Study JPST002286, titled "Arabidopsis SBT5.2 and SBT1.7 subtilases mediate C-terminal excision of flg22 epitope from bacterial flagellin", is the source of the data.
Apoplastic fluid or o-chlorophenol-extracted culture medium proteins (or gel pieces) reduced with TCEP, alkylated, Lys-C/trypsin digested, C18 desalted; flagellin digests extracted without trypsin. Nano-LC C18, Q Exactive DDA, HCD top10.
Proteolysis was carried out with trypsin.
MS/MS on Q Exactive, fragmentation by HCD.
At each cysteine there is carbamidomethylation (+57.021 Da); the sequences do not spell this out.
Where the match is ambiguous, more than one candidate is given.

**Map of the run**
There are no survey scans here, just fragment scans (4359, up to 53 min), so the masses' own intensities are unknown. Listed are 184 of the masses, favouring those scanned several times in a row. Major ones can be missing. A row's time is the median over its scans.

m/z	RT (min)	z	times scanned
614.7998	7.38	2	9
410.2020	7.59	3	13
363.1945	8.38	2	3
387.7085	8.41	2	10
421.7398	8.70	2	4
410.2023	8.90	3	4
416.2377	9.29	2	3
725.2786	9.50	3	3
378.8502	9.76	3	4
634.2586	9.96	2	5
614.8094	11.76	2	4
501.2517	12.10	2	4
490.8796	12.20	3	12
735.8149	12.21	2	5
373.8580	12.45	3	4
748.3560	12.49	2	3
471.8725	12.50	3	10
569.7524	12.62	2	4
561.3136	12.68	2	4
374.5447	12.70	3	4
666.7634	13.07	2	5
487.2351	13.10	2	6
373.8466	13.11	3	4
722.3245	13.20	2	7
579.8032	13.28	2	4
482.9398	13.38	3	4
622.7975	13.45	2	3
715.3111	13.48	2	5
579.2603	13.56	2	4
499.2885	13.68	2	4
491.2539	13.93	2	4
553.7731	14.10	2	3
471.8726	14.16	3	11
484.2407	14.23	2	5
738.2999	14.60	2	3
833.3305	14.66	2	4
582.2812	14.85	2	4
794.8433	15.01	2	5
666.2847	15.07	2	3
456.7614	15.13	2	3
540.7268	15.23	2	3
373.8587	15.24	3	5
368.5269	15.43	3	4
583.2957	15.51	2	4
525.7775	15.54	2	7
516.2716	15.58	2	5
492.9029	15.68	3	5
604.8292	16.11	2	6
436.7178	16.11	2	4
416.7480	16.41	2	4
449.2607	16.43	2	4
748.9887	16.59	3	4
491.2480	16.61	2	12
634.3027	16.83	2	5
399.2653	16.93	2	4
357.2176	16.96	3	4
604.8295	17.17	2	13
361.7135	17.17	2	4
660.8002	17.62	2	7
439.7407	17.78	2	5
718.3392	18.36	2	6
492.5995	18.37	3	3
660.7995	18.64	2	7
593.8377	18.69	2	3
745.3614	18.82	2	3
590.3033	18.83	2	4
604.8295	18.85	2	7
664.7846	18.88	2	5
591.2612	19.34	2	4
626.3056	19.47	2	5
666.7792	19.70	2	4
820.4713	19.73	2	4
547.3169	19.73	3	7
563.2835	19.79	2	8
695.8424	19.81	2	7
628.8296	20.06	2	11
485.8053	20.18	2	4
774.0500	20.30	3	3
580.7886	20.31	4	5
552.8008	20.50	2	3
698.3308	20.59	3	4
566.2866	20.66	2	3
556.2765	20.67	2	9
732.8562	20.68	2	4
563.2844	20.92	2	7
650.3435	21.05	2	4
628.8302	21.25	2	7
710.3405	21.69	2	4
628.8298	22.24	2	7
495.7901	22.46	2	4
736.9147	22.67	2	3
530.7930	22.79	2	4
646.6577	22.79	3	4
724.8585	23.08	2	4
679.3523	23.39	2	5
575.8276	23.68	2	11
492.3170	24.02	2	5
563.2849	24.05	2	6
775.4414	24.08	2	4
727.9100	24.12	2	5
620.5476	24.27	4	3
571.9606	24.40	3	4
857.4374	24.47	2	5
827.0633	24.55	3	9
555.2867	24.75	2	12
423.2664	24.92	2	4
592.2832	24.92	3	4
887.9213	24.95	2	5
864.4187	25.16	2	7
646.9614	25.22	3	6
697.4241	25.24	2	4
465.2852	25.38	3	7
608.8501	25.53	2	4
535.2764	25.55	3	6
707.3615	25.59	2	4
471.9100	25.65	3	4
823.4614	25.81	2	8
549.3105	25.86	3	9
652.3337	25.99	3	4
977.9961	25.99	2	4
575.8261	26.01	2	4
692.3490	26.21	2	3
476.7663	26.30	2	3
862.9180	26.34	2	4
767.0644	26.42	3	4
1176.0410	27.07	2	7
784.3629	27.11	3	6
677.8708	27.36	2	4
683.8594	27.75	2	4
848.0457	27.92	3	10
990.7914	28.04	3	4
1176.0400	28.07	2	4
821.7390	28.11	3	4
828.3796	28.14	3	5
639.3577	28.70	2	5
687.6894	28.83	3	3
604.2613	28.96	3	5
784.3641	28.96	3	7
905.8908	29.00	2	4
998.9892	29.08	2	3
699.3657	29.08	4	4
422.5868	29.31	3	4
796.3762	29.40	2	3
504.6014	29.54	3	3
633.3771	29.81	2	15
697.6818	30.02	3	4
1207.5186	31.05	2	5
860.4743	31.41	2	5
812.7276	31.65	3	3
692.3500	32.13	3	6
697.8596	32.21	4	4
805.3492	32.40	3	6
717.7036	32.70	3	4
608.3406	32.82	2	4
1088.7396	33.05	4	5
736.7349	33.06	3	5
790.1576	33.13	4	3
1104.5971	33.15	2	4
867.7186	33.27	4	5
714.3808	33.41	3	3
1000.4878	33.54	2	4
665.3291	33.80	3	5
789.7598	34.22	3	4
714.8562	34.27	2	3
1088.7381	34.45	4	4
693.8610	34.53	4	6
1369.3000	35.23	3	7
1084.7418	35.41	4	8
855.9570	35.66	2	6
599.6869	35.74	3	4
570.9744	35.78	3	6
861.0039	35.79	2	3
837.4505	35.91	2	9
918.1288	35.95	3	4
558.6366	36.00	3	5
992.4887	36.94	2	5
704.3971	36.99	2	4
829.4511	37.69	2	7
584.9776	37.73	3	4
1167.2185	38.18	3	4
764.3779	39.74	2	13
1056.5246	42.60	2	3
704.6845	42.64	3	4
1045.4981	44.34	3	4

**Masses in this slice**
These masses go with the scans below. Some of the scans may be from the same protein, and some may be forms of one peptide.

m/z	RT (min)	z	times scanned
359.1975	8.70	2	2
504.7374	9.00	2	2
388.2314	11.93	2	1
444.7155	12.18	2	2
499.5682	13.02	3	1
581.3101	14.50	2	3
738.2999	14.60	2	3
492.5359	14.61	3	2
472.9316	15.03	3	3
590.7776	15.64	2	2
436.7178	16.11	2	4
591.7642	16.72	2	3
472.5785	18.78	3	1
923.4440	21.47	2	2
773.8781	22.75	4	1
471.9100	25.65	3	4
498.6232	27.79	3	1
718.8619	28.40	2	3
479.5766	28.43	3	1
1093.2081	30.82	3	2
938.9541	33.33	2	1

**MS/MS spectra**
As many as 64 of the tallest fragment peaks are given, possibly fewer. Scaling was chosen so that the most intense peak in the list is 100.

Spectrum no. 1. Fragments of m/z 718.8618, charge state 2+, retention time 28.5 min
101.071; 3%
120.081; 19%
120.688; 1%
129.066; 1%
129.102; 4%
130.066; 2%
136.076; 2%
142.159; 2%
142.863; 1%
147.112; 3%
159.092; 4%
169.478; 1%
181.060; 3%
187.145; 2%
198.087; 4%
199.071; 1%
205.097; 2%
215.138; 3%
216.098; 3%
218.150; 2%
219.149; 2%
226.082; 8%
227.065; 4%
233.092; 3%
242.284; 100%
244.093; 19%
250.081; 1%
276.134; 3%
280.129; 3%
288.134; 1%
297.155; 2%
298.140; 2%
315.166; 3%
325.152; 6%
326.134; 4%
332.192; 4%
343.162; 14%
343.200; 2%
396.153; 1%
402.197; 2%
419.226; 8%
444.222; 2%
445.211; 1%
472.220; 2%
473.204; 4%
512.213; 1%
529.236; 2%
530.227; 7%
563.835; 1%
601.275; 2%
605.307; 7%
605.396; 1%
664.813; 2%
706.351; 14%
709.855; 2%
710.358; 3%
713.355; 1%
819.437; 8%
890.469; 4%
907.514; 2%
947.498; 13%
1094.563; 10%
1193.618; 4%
Possible sequences:
* QDVFGALTWSNAK | 99%
Source protein: CO(2)-response secreted protease (CRSP, Q9LNU1, Arabidopsis thaliana)
Annotated peaks: 101.07 [a1]; 120.08 [Imm-F]; 129.07 [int. GA]; 129.10 [y1-H2O]; 147.11 [y1]; 159.09 [Imm-W]; 187.15 [int. LT-CO]; 205.10 [int. FG]; 215.14 [int. LT]; 216.10 [a2]; 218.15 [y2]; 226.08 [b2-H2O]; 227.07 [b2-NH3]; 244.09 [b2]; 276.13 [int. FGA]; 288.13 [int. TW]; 315.17 [a3]; 325.15 [b3-H2O]; 326.13 [b3-NH3]; 332.19 [y3]; 343.16 [b3]; 343.20 [int. GALT]; 402.20 [y4-NH3]; 419.23 [y4]; 472.22 [b4-H2O]; 473.20 [b4-NH3]; 529.24 [b5-H2O]; 530.23 [b5-NH3]; 605.31 [y5]; 706.35 [y6]; 709.86 [p-H2O(2+)]; 710.36 [p-NH3(2+)]; 713.36 [b7-H2O]; 819.44 [y7]; 890.47 [y8]; 947.50 [y9]; 1094.56 [y10]; 1193.62 [y11]

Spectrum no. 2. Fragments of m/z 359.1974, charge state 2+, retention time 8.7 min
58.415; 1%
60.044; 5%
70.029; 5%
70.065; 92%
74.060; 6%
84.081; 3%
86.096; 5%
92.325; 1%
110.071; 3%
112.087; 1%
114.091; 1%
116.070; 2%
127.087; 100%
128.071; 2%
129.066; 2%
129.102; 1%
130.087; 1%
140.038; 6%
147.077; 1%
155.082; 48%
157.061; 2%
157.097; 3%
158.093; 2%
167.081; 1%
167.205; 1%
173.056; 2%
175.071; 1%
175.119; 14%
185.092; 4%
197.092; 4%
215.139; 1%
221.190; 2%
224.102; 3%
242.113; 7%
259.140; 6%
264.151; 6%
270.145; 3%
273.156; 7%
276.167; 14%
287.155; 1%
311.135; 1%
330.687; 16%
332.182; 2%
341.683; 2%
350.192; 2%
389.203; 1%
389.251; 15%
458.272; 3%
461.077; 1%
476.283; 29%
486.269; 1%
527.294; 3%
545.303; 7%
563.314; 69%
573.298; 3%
Possible sequences:
* GPSSLTR | 99%
Source protein: CO(2)-response secreted protease (CRSP, Q9LNU1, Arabidopsis thaliana)
Annotated peaks: 60.04 [Imm-S]; 70.07 [Imm-P]; 74.06 [Imm-T]; 86.10 [Imm-L/I]; 112.09 [Imm-R-NH3]; 127.09 [a2]; 147.08 [int. SS-CO]; 155.08 [b2]; 157.06 [int. SS-H2O]; 157.10 [int. PS-CO]; 158.09 [y1-NH3]; 167.08 [int. PS-H2O]; 175.07 [int. SS]; 175.12 [y1]; 185.09 [int. PS]; 215.14 [int. LT]; 224.10 [b3-H2O]; 242.11 [b3]; 259.14 [y2-NH3]; 273.16 [y5-H2O(2+)]; 276.17 [y2]; 311.14 [b4-H2O]; 330.69 [y6(2+)]; 350.19 [p-H2O(2+)]; 389.20 [int. SSLT]; 389.25 [y3]; 458.27 [y4-H2O]; 476.28 [y4]; 545.30 [y5-H2O]; 563.31 [y5]

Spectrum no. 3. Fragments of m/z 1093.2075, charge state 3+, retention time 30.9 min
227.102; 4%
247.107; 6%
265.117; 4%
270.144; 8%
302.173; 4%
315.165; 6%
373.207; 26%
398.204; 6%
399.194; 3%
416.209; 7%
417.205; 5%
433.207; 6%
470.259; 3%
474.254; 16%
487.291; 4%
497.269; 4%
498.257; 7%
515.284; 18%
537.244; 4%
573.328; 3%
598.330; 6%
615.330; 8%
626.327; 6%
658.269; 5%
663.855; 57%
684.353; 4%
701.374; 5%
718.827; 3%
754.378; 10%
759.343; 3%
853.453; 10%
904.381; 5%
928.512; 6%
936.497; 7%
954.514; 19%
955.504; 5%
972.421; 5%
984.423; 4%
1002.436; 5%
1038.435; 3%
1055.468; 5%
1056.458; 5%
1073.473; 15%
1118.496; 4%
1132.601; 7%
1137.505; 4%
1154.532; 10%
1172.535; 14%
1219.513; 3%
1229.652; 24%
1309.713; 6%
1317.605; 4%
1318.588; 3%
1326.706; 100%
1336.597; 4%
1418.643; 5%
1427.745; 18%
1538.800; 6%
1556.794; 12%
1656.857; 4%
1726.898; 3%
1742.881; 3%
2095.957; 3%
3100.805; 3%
Possible sequences:
* TVTNVGEDGEAVYTVSVETPPGFNIQVTPEK | 99%
Source protein: CO(2)-response secreted protease (CRSP, Q9LNU1, Arabidopsis thaliana)
Annotated peaks: 227.10 [int. PE]; 247.11 [int. YT-H2O]; 265.12 [int. YT]; 302.17 [b3]; 315.17 [int. VTN]; 373.21 [y3]; 398.20 [b4-H2O]; 399.19 [b4-NH3]; 416.21 [b4]; 474.25 [y4]; 497.27 [b5-H2O]; 498.26 [b5-NH3]; 515.28 [b5]; 573.33 [y5]; 615.33 [y11(2+)]; 626.33 [int. PPGFNI]; 663.86 [y12(2+)]; 684.35 [y6-NH3]; 701.37 [y6]; 928.51 [y8]; 984.42 [b10-H2O]; 1002.44 [b10]; 1055.47 [b11-H2O]; 1056.46 [b11-NH3]; 1073.47 [b11]; 1132.60 [y10]; 1154.53 [b12-H2O]; 1172.54 [b12]; 1229.65 [y11]; 1317.61 [b13-H2O]; 1318.59 [b13-NH3]; 1326.71 [y12]; 1418.64 [b14-H2O]; 1427.75 [y13]; 1538.80 [y14-H2O]; 1556.79 [y14]; 1742.88 [y16]

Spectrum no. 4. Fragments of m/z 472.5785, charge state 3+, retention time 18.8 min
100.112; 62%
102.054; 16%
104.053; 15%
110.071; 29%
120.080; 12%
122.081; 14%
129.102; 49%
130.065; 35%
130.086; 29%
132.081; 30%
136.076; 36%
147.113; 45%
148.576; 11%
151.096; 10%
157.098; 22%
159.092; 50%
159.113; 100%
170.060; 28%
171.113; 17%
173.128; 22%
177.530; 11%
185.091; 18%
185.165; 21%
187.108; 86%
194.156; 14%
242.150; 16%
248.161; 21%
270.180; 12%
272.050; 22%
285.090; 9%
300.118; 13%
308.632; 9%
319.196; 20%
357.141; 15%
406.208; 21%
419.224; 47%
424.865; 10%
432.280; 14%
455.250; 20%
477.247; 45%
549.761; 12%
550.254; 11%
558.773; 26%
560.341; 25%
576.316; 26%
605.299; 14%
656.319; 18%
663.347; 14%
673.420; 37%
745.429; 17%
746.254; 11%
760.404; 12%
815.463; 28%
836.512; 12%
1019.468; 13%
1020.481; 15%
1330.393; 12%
Possible sequences: unidentified

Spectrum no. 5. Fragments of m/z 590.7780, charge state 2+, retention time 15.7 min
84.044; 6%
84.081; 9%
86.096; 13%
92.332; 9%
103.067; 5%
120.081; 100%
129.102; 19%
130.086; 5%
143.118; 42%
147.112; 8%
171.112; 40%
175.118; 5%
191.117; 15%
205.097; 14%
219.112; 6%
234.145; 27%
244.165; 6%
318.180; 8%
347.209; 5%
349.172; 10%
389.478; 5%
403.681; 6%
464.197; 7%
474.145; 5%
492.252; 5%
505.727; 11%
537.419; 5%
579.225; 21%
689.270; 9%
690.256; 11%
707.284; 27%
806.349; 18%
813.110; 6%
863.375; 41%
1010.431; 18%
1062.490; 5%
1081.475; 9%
Possible sequences:
* VAFGVQDDDSK | 99%
Source protein: Fasciclin-like arabinogalactan protein 2 (FLA2, Q9SU13, Arabidopsis thaliana)
Annotated peaks: 84.04 [Imm-Q-NH3]; 84.08 [Imm-K-NH3]; 120.08 [Imm-F]; 129.10 [y1-H2O]; 130.09 [y1-NH3]; 143.12 [a2]; 147.11 [y1]; 171.11 [b2]; 191.12 [int. AF-CO]; 205.10 [int. FG]; 219.11 [int. AF]; 234.15 [y2]; 318.18 [b3]; 349.17 [y3]; 403.68 [y7(2+)]; 464.20 [y4]; 474.15 [int. QDDD]; 505.73 [y9(2+)]; 579.23 [y5]; 689.27 [y6-H2O]; 690.26 [y6-NH3]; 707.28 [y6]; 806.35 [y7]; 863.38 [y8]; 1010.43 [y9]; 1081.48 [y10]

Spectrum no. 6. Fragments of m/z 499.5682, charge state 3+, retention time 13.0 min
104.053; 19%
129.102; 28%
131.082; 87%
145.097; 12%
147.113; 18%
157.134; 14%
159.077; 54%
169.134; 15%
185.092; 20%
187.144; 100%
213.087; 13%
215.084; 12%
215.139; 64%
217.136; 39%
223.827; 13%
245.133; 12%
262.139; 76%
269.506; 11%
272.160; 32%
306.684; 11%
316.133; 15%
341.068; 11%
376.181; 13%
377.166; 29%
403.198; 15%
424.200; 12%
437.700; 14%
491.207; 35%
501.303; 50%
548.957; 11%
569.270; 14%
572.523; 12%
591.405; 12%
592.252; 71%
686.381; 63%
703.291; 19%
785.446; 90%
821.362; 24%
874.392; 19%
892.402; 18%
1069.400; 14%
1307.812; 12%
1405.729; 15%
Possible sequences:
* SAIMTTATQTNN(+0.98)DK | 75%
* SAIMTTATQTN(+0.98)NDK | 20%
These differ only in where the modification sits.
Source protein: CO(2)-response secreted protease (CRSP, Q9LNU1, Arabidopsis thaliana)
Annotated peaks (top candidate): 104.05 [Imm-M]; 129.10 [y1-H2O]; 131.08 [a2]; 147.11 [y1]; 159.08 [b2]; 217.14 [int. IM-CO]; 245.13 [int. IM]; 262.14 [y2]; 272.16 [b3]; 377.17 [y3]; 403.20 [b4]; 437.70 [y8-H2O(2+)]; 491.21 [y4]; 592.25 [y5]; 703.29 [y6-NH3]; 821.36 [y7]; 874.39 [y8-H2O]; 892.40 [y8]

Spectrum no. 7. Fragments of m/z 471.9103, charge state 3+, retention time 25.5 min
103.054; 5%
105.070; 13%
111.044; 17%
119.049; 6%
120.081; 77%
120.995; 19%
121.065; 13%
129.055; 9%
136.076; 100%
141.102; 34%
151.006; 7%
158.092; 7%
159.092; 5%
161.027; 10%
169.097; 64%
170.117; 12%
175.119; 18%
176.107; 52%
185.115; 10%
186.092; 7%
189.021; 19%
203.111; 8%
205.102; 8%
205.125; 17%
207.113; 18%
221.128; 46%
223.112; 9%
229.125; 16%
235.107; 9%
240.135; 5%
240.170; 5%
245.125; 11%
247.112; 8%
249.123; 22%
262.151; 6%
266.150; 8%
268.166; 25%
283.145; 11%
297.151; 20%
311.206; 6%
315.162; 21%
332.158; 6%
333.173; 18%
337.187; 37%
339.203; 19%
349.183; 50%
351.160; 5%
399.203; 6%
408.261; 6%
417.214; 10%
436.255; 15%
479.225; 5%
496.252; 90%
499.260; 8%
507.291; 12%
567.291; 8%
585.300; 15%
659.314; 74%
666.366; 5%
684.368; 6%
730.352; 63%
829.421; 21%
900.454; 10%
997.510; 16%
Possible sequences:
* FTPAPAVAYFSSR | 99%
Source protein: CO(2)-response secreted protease (CRSP, Q9LNU1, Arabidopsis thaliana)
Annotated peaks: 120.08 [Imm-F]; 136.08 [Imm-Y]; 141.10 [int. PA-CO]; 158.09 [y1-NH3]; 169.10 [int. PA]; 175.12 [y1]; 207.11 [int. AY-CO]; 221.13 [a2]; 235.11 [int. AY]; 240.14 [int. APA]; 245.13 [y2-NH3]; 249.12 [b2]; 262.15 [y2]; 266.15 [int. PAP]; 268.17 [int. PAV]; 332.16 [y3-NH3]; 337.19 [int. PAPA]; 339.20 [int. APAV]; 349.18 [y3]; 399.20 [b4-H2O]; 417.21 [b4]; 436.26 [int. PAPAV]; 479.23 [y4-NH3]; 496.25 [y4]; 499.26 [y9(2+)]; 507.29 [int. PAPAVA]; 567.29 [b6-H2O]; 585.30 [b6]; 659.31 [y5]; 666.37 [b7-H2O]; 684.37 [b7]; 730.35 [y6]; 829.42 [y7]; 900.45 [y8]; 997.51 [y9]

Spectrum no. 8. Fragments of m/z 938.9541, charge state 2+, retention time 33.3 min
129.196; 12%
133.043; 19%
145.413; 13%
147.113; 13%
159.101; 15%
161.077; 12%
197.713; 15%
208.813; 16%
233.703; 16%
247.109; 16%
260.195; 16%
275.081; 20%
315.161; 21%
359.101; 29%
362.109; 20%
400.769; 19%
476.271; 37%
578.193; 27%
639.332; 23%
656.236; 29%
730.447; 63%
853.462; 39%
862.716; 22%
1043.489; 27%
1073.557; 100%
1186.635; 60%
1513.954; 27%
Possible sequences:
* DTCNSLLGYTLYTDLK | 99%
Source protein: LysM domain-containing GPI-anchored protein 3 (LYM3, Q6NPN4, Arabidopsis thaliana)
Annotated peaks: 133.04 [Imm-C(cam)]; 147.11 [y1]; 260.20 [y2]; 275.08 [int. CN]; 359.10 [b3-H2O]; 476.27 [y4]; 578.19 [b5]; 639.33 [y5]; 853.46 [y7]; 1073.56 [y9]; 1186.64 [y10]

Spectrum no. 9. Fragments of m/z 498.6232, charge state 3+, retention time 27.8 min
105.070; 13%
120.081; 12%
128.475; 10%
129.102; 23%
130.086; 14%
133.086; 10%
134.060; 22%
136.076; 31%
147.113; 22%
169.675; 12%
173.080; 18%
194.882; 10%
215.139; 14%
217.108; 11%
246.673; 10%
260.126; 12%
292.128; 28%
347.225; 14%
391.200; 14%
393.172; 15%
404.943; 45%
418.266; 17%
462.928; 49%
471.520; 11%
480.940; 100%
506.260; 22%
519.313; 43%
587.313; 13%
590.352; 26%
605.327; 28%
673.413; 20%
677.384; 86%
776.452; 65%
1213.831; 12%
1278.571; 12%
Possible sequences:
* LTYQVIVSATASLK | 99%
Source protein: CO(2)-response secreted protease (CRSP, Q9LNU1, Arabidopsis thaliana)
Annotated peaks: 129.10 [y1-H2O]; 130.09 [y1-NH3]; 136.08 [Imm-Y]; 147.11 [y1]; 215.14 [b2]; 260.13 [int. SAT]; 292.13 [int. YQ]; 347.23 [y3]; 391.20 [int. YQV]; 418.27 [y4]; 506.26 [b4]; 519.31 [y5]; 587.31 [b5-H2O]; 590.35 [y6]; 605.33 [b5]; 677.38 [y7]; 776.45 [y8]

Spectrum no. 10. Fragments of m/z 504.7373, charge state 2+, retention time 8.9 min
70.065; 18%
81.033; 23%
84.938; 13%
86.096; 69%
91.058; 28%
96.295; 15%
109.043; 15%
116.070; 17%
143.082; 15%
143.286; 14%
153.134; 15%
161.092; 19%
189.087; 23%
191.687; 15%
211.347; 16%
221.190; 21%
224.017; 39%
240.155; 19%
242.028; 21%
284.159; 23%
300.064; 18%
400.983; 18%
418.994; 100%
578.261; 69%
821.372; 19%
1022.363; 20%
Possible sequences:
* STIEPCSSK | 90%
Source protein: LysM domain-containing GPI-anchored protein 3 (LYM3, Q6NPN4, Arabidopsis thaliana)
Annotated peaks: 70.07 [Imm-P]; 86.10 [Imm-L/I]; 161.09 [a2]; 189.09 [b2]; 284.16 [b3-H2O]; 578.26 [y5]

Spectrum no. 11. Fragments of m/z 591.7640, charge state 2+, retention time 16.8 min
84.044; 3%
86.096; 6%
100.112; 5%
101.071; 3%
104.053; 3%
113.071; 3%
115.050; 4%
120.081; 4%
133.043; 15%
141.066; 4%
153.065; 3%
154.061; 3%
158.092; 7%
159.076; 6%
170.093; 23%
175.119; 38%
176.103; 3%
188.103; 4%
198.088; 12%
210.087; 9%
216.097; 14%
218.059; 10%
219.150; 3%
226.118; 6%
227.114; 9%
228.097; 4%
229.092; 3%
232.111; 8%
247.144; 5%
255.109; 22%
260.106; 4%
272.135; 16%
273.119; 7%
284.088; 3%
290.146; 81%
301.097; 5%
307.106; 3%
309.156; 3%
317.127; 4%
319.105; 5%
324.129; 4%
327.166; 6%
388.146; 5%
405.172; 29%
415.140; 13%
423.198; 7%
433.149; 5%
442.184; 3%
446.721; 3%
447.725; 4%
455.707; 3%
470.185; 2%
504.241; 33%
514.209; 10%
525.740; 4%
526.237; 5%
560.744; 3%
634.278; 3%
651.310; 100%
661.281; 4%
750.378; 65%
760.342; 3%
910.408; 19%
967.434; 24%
Possible sequences:
* GGTGCVFVDDR | 99%
Source protein: CO(2)-response secreted protease (CRSP, Q9LNU1, Arabidopsis thaliana)
Annotated peaks: 115.05 [b2]; 120.08 [Imm-F]; 133.04 [Imm-C(cam)]; 141.07 [int. GT-H2O]; 158.09 [y1-NH3]; 159.08 [int. GT]; 175.12 [y1]; 188.10 [a3]; 198.09 [b3-H2O]; 216.10 [b3]; 218.06 [int. GC]; 219.15 [int. VF-CO]; 232.11 [int. CV-CO]; 247.14 [int. VF]; 255.11 [b4-H2O]; 260.11 [int. CV]; 272.14 [y2-H2O]; 273.12 [b4]; 290.15 [y2]; 301.10 [int. TGC-H2O]; 317.13 [int. GCV]; 319.11 [int. TGC]; 388.15 [y3-NH3]; 405.17 [y3]; 415.14 [b5-H2O]; 433.15 [b5]; 455.71 [y7(2+)]; 504.24 [y4]; 514.21 [b6-H2O]; 525.74 [y9-H2O(2+)]; 526.24 [y9-H2O(2+) iso1]; 634.28 [y5-NH3]; 651.31 [y5]; 661.28 [b7-H2O]; 750.38 [y6]; 760.34 [b8-H2O]; 910.41 [y7]; 967.43 [y8]

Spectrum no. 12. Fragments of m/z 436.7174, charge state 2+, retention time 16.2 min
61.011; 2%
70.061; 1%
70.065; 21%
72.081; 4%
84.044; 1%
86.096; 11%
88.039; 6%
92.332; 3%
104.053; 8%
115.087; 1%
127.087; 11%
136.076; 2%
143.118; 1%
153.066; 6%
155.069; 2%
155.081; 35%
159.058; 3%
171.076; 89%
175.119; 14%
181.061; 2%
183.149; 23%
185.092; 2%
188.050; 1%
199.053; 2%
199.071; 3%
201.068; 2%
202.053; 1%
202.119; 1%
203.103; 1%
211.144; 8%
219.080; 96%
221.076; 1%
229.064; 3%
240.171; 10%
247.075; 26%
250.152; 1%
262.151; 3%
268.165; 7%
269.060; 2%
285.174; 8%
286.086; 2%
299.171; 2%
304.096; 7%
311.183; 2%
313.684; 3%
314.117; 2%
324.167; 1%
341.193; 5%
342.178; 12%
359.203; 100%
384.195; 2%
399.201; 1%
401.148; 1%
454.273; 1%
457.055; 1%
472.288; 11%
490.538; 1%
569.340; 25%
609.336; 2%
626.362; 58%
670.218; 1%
Possible sequences:
* DMGPIPSR | 99%
Source protein: CO(2)-response secreted protease (CRSP, Q9LNU1, Arabidopsis thaliana)
Annotated peaks: 70.07 [Imm-P]; 86.10 [Imm-L/I]; 88.04 [a1]; 104.05 [Imm-M]; 127.09 [int. GP-CO]; 155.08 [int. GP]; 175.12 [y1]; 183.15 [int. PI-CO]; 185.09 [int. PS]; 211.14 [int. PI]; 219.08 [a2]; 229.06 [b2-H2O]; 247.08 [b2]; 262.15 [y2]; 268.17 [int. GPI]; 285.17 [y5(2+)]; 286.09 [b3-H2O]; 304.10 [b3]; 313.68 [y6(2+)]; 341.19 [y3-H2O]; 342.18 [y3-NH3]; 359.20 [y3]; 401.15 [b4]; 454.27 [y4-H2O]; 472.29 [y4]; 569.34 [y5]; 609.34 [y6-NH3]; 626.36 [y6]

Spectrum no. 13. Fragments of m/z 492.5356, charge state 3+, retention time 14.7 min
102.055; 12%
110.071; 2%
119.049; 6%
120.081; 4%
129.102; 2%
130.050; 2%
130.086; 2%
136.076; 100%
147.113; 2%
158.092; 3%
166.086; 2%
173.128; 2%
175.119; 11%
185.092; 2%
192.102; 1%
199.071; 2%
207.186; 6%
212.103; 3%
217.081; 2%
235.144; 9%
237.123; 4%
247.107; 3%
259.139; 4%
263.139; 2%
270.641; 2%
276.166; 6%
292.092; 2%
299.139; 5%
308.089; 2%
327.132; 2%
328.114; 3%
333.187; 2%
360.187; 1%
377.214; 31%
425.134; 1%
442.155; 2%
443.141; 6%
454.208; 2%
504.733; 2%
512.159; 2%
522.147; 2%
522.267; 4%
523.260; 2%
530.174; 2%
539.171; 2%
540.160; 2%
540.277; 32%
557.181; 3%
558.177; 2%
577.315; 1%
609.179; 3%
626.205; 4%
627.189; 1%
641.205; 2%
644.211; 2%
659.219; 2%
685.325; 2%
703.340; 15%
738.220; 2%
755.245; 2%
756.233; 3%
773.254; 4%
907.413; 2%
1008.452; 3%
Possible sequences:
* NPDDDSEYYTTR | 99%
Source protein: CO(2)-response secreted protease (CRSP, Q9LNU1, Arabidopsis thaliana)
Annotated peaks: 102.06 [Imm-E]; 136.08 [Imm-Y]; 158.09 [y1-NH3]; 175.12 [y1]; 199.07 [int. SE-H2O]; 212.10 [b2]; 217.08 [int. SE]; 259.14 [y2-NH3]; 270.64 [y4(2+)]; 276.17 [y2]; 299.14 [a3]; 327.13 [b3]; 328.11 [int. PDD]; 360.19 [y3-NH3]; 377.21 [y3]; 425.13 [b4-NH3]; 442.16 [b4]; 443.14 [int. PDDD]; 522.27 [y4-H2O]; 530.17 [int. PDDDS]; 539.17 [b5-H2O]; 540.16 [b5-NH3]; 540.28 [y4]; 557.18 [b5]; 626.21 [b6-H2O]; 627.19 [b6-NH3]; 644.21 [b6]; 659.22 [int. PDDDSE]; 685.33 [y5-H2O]; 703.34 [y5]; 755.25 [b7-H2O]; 756.23 [b7-NH3]; 773.25 [b7]

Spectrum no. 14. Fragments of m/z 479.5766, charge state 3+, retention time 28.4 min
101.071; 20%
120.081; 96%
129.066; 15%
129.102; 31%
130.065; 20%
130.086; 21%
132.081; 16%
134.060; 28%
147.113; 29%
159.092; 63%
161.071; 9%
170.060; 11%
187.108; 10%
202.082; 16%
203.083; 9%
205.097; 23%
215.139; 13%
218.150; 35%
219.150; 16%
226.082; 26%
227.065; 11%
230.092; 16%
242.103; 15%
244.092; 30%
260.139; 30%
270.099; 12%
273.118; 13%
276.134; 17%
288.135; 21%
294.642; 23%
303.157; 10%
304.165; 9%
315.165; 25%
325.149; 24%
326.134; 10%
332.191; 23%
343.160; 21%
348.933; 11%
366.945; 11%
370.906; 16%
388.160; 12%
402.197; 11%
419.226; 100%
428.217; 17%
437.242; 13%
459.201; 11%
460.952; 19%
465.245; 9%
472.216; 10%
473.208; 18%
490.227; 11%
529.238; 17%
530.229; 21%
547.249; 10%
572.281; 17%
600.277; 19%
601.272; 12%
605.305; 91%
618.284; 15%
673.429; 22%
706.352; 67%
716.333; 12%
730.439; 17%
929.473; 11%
The same neutral mass as scan 1, at another charge and at about the same time. Recurring here: scan 1's b2, b3, y1, y2, y3, y4, y5 and y6.
Possible sequences:
* QDVFGALTWSNAK | 99%
Source protein: CO(2)-response secreted protease (CRSP, Q9LNU1, Arabidopsis thaliana)
Annotated peaks: 101.07 [a1]; 120.08 [Imm-F]; 129.07 [int. GA]; 129.10 [y1-H2O]; 130.09 [y1-NH3]; 147.11 [y1]; 159.09 [Imm-W]; 202.08 [int. SN]; 205.10 [int. FG]; 215.14 [int. LT]; 218.15 [y2]; 226.08 [b2-H2O]; 227.07 [b2-NH3]; 244.09 [b2]; 260.14 [int. TW-CO]; 273.12 [int. SNA]; 276.13 [int. FGA]; 288.14 [int. TW]; 294.64 [y5-NH3(2+)]; 303.16 [y5(2+)]; 304.17 [int. VFG]; 315.17 [a3]; 325.15 [b3-H2O]; 326.13 [b3-NH3]; 332.19 [y3]; 343.16 [b3]; 388.16 [int. WSN]; 402.20 [y4-NH3]; 419.23 [y4]; 459.20 [int. WSNA]; 465.25 [y9-H2O(2+)]; 472.22 [b4-H2O]; 473.21 [b4-NH3]; 490.23 [b4]; 529.24 [b5-H2O]; 530.23 [b5-NH3]; 547.25 [b5]; 600.28 [b6-H2O]; 601.27 [b6-NH3]; 605.31 [y5]; 618.28 [b6]; 706.35 [y6]; 929.47 [y9-H2O]

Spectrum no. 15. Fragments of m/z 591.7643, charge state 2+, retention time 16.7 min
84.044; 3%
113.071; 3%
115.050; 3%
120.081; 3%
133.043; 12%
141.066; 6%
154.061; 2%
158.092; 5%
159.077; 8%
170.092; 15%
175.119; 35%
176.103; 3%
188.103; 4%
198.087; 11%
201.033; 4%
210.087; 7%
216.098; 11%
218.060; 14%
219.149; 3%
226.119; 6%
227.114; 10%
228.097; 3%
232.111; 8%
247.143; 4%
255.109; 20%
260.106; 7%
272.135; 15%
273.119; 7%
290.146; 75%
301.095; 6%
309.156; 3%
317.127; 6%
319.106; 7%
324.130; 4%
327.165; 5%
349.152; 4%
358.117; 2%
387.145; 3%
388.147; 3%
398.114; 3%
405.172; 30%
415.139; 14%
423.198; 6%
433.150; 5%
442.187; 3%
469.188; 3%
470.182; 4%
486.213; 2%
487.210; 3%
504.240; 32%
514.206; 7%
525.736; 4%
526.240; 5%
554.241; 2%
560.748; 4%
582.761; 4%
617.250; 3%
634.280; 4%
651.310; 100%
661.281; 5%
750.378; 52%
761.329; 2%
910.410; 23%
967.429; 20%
Same precursor as scan 11 and at about the same time. Shared peaks include that scan's y1, y2, y3, y4, y5, y6, y7 and y8.
Possible sequences:
* GGTGCVFVDDR | 99%
Source protein: CO(2)-response secreted protease (CRSP, Q9LNU1, Arabidopsis thaliana)
Annotated peaks: 115.05 [b2]; 120.08 [Imm-F]; 133.04 [Imm-C(cam)]; 141.07 [int. GT-H2O]; 158.09 [y1-NH3]; 159.08 [int. GT]; 175.12 [y1]; 188.10 [a3]; 198.09 [b3-H2O]; 216.10 [b3]; 218.06 [int. GC]; 219.15 [int. VF-CO]; 232.11 [int. CV-CO]; 247.14 [int. VF]; 255.11 [b4-H2O]; 260.11 [int. CV]; 272.14 [y2-H2O]; 273.12 [b4]; 290.15 [y2]; 301.10 [int. TGC-H2O]; 317.13 [int. GCV]; 319.11 [int. TGC]; 388.15 [y3-NH3]; 405.17 [y3]; 415.14 [b5-H2O]; 433.15 [b5]; 487.21 [y4-NH3]; 504.24 [y4]; 514.21 [b6-H2O]; 525.74 [y9-H2O(2+)]; 526.24 [y9-H2O(2+) iso1]; 582.76 [p-H2O(2+)]; 634.28 [y5-NH3]; 651.31 [y5]; 661.28 [b7-H2O]; 750.38 [y6]; 910.41 [y7]; 967.43 [y8]

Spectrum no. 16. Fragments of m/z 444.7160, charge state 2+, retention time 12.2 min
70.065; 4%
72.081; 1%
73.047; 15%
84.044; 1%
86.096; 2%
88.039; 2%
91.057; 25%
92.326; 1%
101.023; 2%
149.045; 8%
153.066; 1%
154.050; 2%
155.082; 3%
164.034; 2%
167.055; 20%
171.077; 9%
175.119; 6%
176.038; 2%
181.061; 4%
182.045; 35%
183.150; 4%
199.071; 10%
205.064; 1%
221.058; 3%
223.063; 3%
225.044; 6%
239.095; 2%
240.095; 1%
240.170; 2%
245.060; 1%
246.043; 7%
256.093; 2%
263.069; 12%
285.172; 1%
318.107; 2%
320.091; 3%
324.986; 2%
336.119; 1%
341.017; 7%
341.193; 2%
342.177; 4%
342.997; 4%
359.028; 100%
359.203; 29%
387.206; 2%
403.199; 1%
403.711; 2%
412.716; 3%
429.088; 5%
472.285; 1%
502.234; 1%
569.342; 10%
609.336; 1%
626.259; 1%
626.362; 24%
Against scan 12, the neutral mass is about 16.00 Da heavier. The peaks in common include scan 12's y1, y3, y4, y5, y5(2+) and y6. Shifted by that mass: scan 12's b2 to 263.07, b3 to 320.09.
Possible sequences:
* DM(+15.99)GPIPSR | 99%
Source protein: CO(2)-response secreted protease (CRSP, Q9LNU1, Arabidopsis thaliana)
Annotated peaks: 70.07 [Imm-P]; 86.10 [Imm-L/I]; 88.04 [a1]; 175.12 [y1]; 199.07 [b2-CH4SO]; 245.06 [b2-H2O]; 256.09 [b3-CH4SO]; 263.07 [b2]; 285.17 [y5(2+)]; 320.09 [b3]; 341.19 [y3-H2O]; 342.18 [y3-NH3]; 359.20 [y3]; 387.21 [y7(2+)]; 412.72 [p-CH4SO(2+)]; 472.29 [y4]; 569.34 [y5]; 609.34 [y6-NH3]; 626.36 [y6]

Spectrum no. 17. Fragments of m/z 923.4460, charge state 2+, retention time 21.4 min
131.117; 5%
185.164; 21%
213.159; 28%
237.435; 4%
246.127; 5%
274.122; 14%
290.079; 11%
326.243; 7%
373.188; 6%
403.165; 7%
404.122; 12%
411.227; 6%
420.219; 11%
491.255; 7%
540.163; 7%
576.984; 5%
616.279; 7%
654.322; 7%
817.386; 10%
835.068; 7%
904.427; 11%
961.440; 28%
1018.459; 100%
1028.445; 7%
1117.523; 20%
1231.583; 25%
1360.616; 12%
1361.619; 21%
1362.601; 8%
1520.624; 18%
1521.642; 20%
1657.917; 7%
Possible sequences:
* IVLCENVGGSYYASSAR | 99%
Source protein: CO(2)-response secreted protease (CRSP, Q9LNU1, Arabidopsis thaliana)
Annotated peaks: 185.16 [a2]; 213.16 [b2]; 246.13 [int. LC-CO]; 274.12 [int. LC]; 290.08 [int. CE]; 326.24 [b3]; 373.19 [int. VLC]; 403.17 [int. LCE]; 404.12 [int. CEN]; 420.22 [y4]; 491.26 [y5]; 616.28 [y12(2+)]; 654.32 [y6]; 817.39 [y7]; 904.43 [y8]; 961.44 [y9]; 1018.46 [y10]; 1117.52 [y11]; 1231.58 [y12]; 1360.62 [y13]; 1520.62 [y14]

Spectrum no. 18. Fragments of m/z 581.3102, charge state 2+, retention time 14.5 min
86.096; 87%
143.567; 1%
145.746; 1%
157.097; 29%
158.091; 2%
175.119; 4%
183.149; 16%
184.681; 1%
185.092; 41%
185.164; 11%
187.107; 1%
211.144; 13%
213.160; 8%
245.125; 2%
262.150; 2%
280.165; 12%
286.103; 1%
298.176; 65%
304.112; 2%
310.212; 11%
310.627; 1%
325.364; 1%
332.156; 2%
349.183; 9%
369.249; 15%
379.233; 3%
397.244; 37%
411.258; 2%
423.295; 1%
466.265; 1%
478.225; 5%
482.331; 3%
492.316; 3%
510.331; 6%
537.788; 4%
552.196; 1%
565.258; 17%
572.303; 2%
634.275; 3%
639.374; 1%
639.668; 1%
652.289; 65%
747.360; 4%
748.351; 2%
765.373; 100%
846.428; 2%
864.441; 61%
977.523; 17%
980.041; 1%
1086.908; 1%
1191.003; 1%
Possible sequences:
* SPIVISSESSR | 99%
Source protein: CO(2)-response secreted protease (CRSP, Q9LNU1, Arabidopsis thaliana)
Annotated peaks: 86.10 [Imm-L/I]; 157.10 [a2]; 158.09 [y1-NH3]; 175.12 [y1]; 183.15 [int. PI-CO]; 185.09 [b2]; 185.16 [int. IV-CO]; 211.14 [int. PI]; 213.16 [int. IV]; 245.13 [y2-NH3]; 262.15 [y2]; 280.17 [b3-H2O]; 286.10 [int. SSE-H2O]; 298.18 [b3]; 304.11 [int. SSE]; 310.21 [int. PIV]; 332.16 [y3-NH3]; 349.18 [y3]; 369.25 [a4]; 379.23 [b4-H2O]; 397.24 [b4]; 423.30 [int. PIVI]; 478.23 [y4]; 482.33 [a5]; 492.32 [b5-H2O]; 510.33 [b5]; 537.79 [y10(2+)]; 565.26 [y5]; 572.30 [p-H2O(2+)]; 634.28 [y6-H2O]; 652.29 [y6]; 747.36 [y7-H2O]; 748.35 [y7-NH3]; 765.37 [y7]; 846.43 [y8-H2O]; 864.44 [y8]; 977.52 [y9]

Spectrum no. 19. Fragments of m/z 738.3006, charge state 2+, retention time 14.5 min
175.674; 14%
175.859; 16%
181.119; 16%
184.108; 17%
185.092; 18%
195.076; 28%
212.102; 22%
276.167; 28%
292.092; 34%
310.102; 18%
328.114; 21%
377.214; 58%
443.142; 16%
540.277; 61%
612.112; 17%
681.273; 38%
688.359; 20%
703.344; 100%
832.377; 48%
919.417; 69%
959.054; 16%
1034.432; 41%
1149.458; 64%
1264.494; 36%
Same neutral mass as scan 13, in a different charge state and at about the same time. Recurring here: scan 13's b2, y2, y3, y4 and y5.
Possible sequences:
* NPDDDSEYYTTR | 99%
Source protein: CO(2)-response secreted protease (CRSP, Q9LNU1, Arabidopsis thaliana)
Annotated peaks: 184.11 [a2]; 195.08 [b2-NH3]; 212.10 [b2]; 276.17 [y2]; 310.10 [b3-NH3]; 328.11 [int. PDD]; 377.21 [y3]; 443.14 [int. PDDD]; 540.28 [y4]; 681.27 [y11(2+)]; 703.34 [y5]; 832.38 [y6]; 919.42 [y7]; 1034.43 [y8]; 1149.46 [y9]; 1264.49 [y10]

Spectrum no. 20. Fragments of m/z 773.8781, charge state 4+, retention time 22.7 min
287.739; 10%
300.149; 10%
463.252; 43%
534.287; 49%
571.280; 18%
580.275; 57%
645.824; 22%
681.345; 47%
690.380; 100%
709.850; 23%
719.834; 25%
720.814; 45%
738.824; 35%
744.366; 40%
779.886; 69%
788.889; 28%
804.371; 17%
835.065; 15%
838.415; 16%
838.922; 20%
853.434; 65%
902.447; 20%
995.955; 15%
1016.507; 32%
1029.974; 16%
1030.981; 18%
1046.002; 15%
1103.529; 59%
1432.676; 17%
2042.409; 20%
Possible sequences:
* DVIGHGSHVSSTIAGSAVENASYYGVASGTAK | 90%
Source protein: CO(2)-response secreted protease (CRSP, Q9LNU1, Arabidopsis thaliana)
Annotated peaks: 463.25 [y5]; 534.29 [y6]; 580.28 [b12-H2O(2+)]; 645.82 [b13(2+)]; 681.35 [b14(2+)]; 690.38 [y8]; 709.85 [b15(2+)]; 744.37 [b16-H2O(2+)]; 779.89 [b17-H2O(2+)]; 788.89 [b17(2+)]; 838.42 [b18(2+)]; 838.92 [b18(2+) iso1]; 853.43 [y9]; 902.45 [b9]; 1016.51 [y10]; 1103.53 [y11]

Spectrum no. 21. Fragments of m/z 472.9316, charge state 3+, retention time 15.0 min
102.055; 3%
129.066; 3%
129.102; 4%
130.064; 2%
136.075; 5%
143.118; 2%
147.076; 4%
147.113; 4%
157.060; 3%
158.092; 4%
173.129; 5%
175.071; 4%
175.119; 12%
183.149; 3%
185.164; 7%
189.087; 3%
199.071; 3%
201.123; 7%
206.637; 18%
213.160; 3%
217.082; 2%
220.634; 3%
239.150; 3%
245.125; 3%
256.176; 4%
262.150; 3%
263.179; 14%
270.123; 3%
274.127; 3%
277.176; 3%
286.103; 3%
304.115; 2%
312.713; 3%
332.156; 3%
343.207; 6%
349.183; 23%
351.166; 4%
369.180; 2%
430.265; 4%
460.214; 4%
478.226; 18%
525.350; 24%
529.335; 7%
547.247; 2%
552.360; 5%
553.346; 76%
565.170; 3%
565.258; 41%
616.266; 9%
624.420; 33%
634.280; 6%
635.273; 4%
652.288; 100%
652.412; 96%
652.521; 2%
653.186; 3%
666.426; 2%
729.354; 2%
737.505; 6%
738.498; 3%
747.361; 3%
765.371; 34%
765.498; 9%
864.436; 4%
Against scan 18, the neutral mass is about 255.17 Da heavier. The peaks in common include scan 18's y1, y2, y3, y4, y5, y6, y7 and y8. Shifted by that mass: scan 18's b3 to 553.35 (b5 here), b4 to 652.41 (b6 here), b5 to 765.50 (b7 here).
Possible sequences:
* VRSPIVISSESSR | 99%
Source protein: CO(2)-response secreted protease (CRSP, Q9LNU1, Arabidopsis thaliana)
Annotated peaks: 102.06 [Imm-E]; 147.08 [int. SS-CO]; 157.06 [int. SS-H2O]; 158.09 [y1-NH3]; 173.13 [int. IS-CO]; 175.07 [int. SS]; 175.12 [y1]; 185.16 [int. IV-CO]; 189.09 [int. SE-CO]; 199.07 [int. SE-H2O]; 201.12 [int. IS]; 213.16 [int. IV]; 217.08 [int. SE]; 220.63 [b4(2+)]; 239.15 [b2-NH3]; 245.13 [y2-NH3]; 256.18 [b2]; 262.15 [y2]; 274.13 [y5-H2O(2+)]; 277.18 [b5(2+)]; 286.10 [int. SSE-H2O]; 304.12 [int. SSE]; 332.16 [y3-NH3]; 343.21 [b3]; 349.18 [y3]; 460.21 [y4-H2O]; 478.23 [y4]; 525.35 [a5]; 547.25 [y5-H2O]; 553.35 [b5]; 565.26 [y5]; 624.42 [a6]; 634.28 [y6-H2O]; 652.29 [y6]; 652.41 [b6]; 737.51 [a7]; 747.36 [y7-H2O]; 765.37 [y7]; 765.50 [b7]; 864.44 [y8]

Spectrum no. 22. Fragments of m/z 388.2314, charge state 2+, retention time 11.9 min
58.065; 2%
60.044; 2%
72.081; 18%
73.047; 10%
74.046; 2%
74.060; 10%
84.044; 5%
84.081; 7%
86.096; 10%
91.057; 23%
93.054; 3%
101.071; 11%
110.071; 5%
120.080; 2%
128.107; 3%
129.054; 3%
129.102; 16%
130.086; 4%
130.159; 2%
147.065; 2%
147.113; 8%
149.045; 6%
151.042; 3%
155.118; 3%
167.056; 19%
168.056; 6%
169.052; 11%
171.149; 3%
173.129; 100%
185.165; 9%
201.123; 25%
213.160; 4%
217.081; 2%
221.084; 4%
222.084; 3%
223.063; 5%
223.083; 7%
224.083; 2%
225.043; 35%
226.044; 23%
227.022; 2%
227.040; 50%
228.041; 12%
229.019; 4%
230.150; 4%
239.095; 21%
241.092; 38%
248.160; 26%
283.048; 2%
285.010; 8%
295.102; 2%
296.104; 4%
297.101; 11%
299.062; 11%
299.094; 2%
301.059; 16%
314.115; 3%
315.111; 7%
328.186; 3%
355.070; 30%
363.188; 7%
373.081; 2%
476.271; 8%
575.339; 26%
Possible sequences:
* TVVLDTK | 99%
Source protein: Acid beta-fructofuranosidase 4, vacuolar (BFRUCT4, Q39041, Arabidopsis thaliana)
Annotated peaks: 72.08 [Imm-V]; 74.06 [a1]; 84.08 [Imm-K-NH3]; 86.10 [Imm-L/I]; 129.10 [y1-H2O]; 130.09 [y1-NH3]; 147.11 [y1]; 173.13 [a2]; 201.12 [b2]; 230.15 [y2-H2O]; 248.16 [y2]; 328.19 [int. VLD]; 363.19 [y3]; 476.27 [y4]; 575.34 [y5]

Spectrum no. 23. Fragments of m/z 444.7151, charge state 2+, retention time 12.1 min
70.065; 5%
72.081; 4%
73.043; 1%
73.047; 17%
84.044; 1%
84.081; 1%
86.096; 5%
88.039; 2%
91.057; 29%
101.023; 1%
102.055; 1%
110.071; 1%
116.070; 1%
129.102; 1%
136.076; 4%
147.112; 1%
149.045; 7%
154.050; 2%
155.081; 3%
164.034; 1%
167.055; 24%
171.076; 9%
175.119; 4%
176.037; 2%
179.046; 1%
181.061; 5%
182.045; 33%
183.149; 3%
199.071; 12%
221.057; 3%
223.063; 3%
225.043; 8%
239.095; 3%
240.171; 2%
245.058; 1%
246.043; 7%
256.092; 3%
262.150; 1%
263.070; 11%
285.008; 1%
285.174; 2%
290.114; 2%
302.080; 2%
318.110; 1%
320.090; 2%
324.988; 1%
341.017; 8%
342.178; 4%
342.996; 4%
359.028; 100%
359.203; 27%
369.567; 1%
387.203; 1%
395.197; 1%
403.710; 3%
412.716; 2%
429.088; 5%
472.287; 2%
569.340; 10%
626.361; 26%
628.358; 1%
The same precursor as scan 16 and at about the same time. The peaks in common include that scan's b3, y1, y3, y4, y5, y5(2+), y6 and y7(2+).
Possible sequences:
* DM(+15.99)GPIPSR | 99%
Source protein: CO(2)-response secreted protease (CRSP, Q9LNU1, Arabidopsis thaliana)
Annotated peaks: 70.07 [Imm-P]; 86.10 [Imm-L/I]; 88.04 [a1]; 175.12 [y1]; 199.07 [b2-CH4SO]; 245.06 [b2-H2O]; 256.09 [b3-CH4SO]; 262.15 [y2]; 263.07 [b2]; 285.17 [y5(2+)]; 302.08 [b3-H2O]; 320.09 [b3]; 342.18 [y3-NH3]; 359.20 [y3]; 387.20 [y7(2+)]; 412.72 [p-CH4SO(2+)]; 472.29 [y4]; 569.34 [y5]; 626.36 [y6]

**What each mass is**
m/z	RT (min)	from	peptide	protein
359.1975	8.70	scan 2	GPSSLTR	CRSP
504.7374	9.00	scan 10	STIEPCSSK	LYM3
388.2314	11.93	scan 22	TVVLDTK	BFRUCT4
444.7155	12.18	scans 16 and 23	DM(+15.99)GPIPSR	CRSP
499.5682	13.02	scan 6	SAIMTTATQTNN(+0.98)DK (site uncertain)	CRSP
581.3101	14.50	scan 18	SPIVISSESSR	CRSP
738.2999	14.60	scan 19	NPDDDSEYYTTR	CRSP
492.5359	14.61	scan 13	NPDDDSEYYTTR	CRSP
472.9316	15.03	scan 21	VRSPIVISSESSR	CRSP
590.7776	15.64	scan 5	VAFGVQDDDSK	FLA2
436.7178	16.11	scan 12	DMGPIPSR	CRSP
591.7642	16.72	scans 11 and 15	GGTGCVFVDDR	CRSP
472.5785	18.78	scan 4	unlabelled	-
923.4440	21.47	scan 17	IVLCENVGGSYYASSAR	CRSP
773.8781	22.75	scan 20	DVIGHGSHVSSTIAGSAVENASYYGVASGTAK	CRSP
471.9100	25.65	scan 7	FTPAPAVAYFSSR	CRSP
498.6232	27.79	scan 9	LTYQVIVSATASLK	CRSP
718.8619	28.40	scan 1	QDVFGALTWSNAK	CRSP
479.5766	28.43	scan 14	QDVFGALTWSNAK	CRSP
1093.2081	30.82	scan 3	TVTNVGEDGEAVYTVSVETPPGFNIQVTPEK	CRSP
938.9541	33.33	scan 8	DTCNSLLGYTLYTDLK	LYM3

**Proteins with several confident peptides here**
- Scans 1, 2, 3, 6, 7, 9, 11, 12, 13, 14, 15, 16, 17, 18, 19, 20, 21 and 23: 13 peptides of CO(2)-response secreted protease (CRSP, Q9LNU1, Arabidopsis thaliana). These scans cover residues 159-166, 194-237, 405-421, 428-438, 485-504, 573-586, 686-716, 726-752 and 755-767 of its 769 residues.
- Scans 8 and 10: 2 peptides of LysM domain-containing GPI-anchored protein 3 (LYM3, Q6NPN4, Arabidopsis thaliana). These scans cover residues 26-50 of its 423 residues.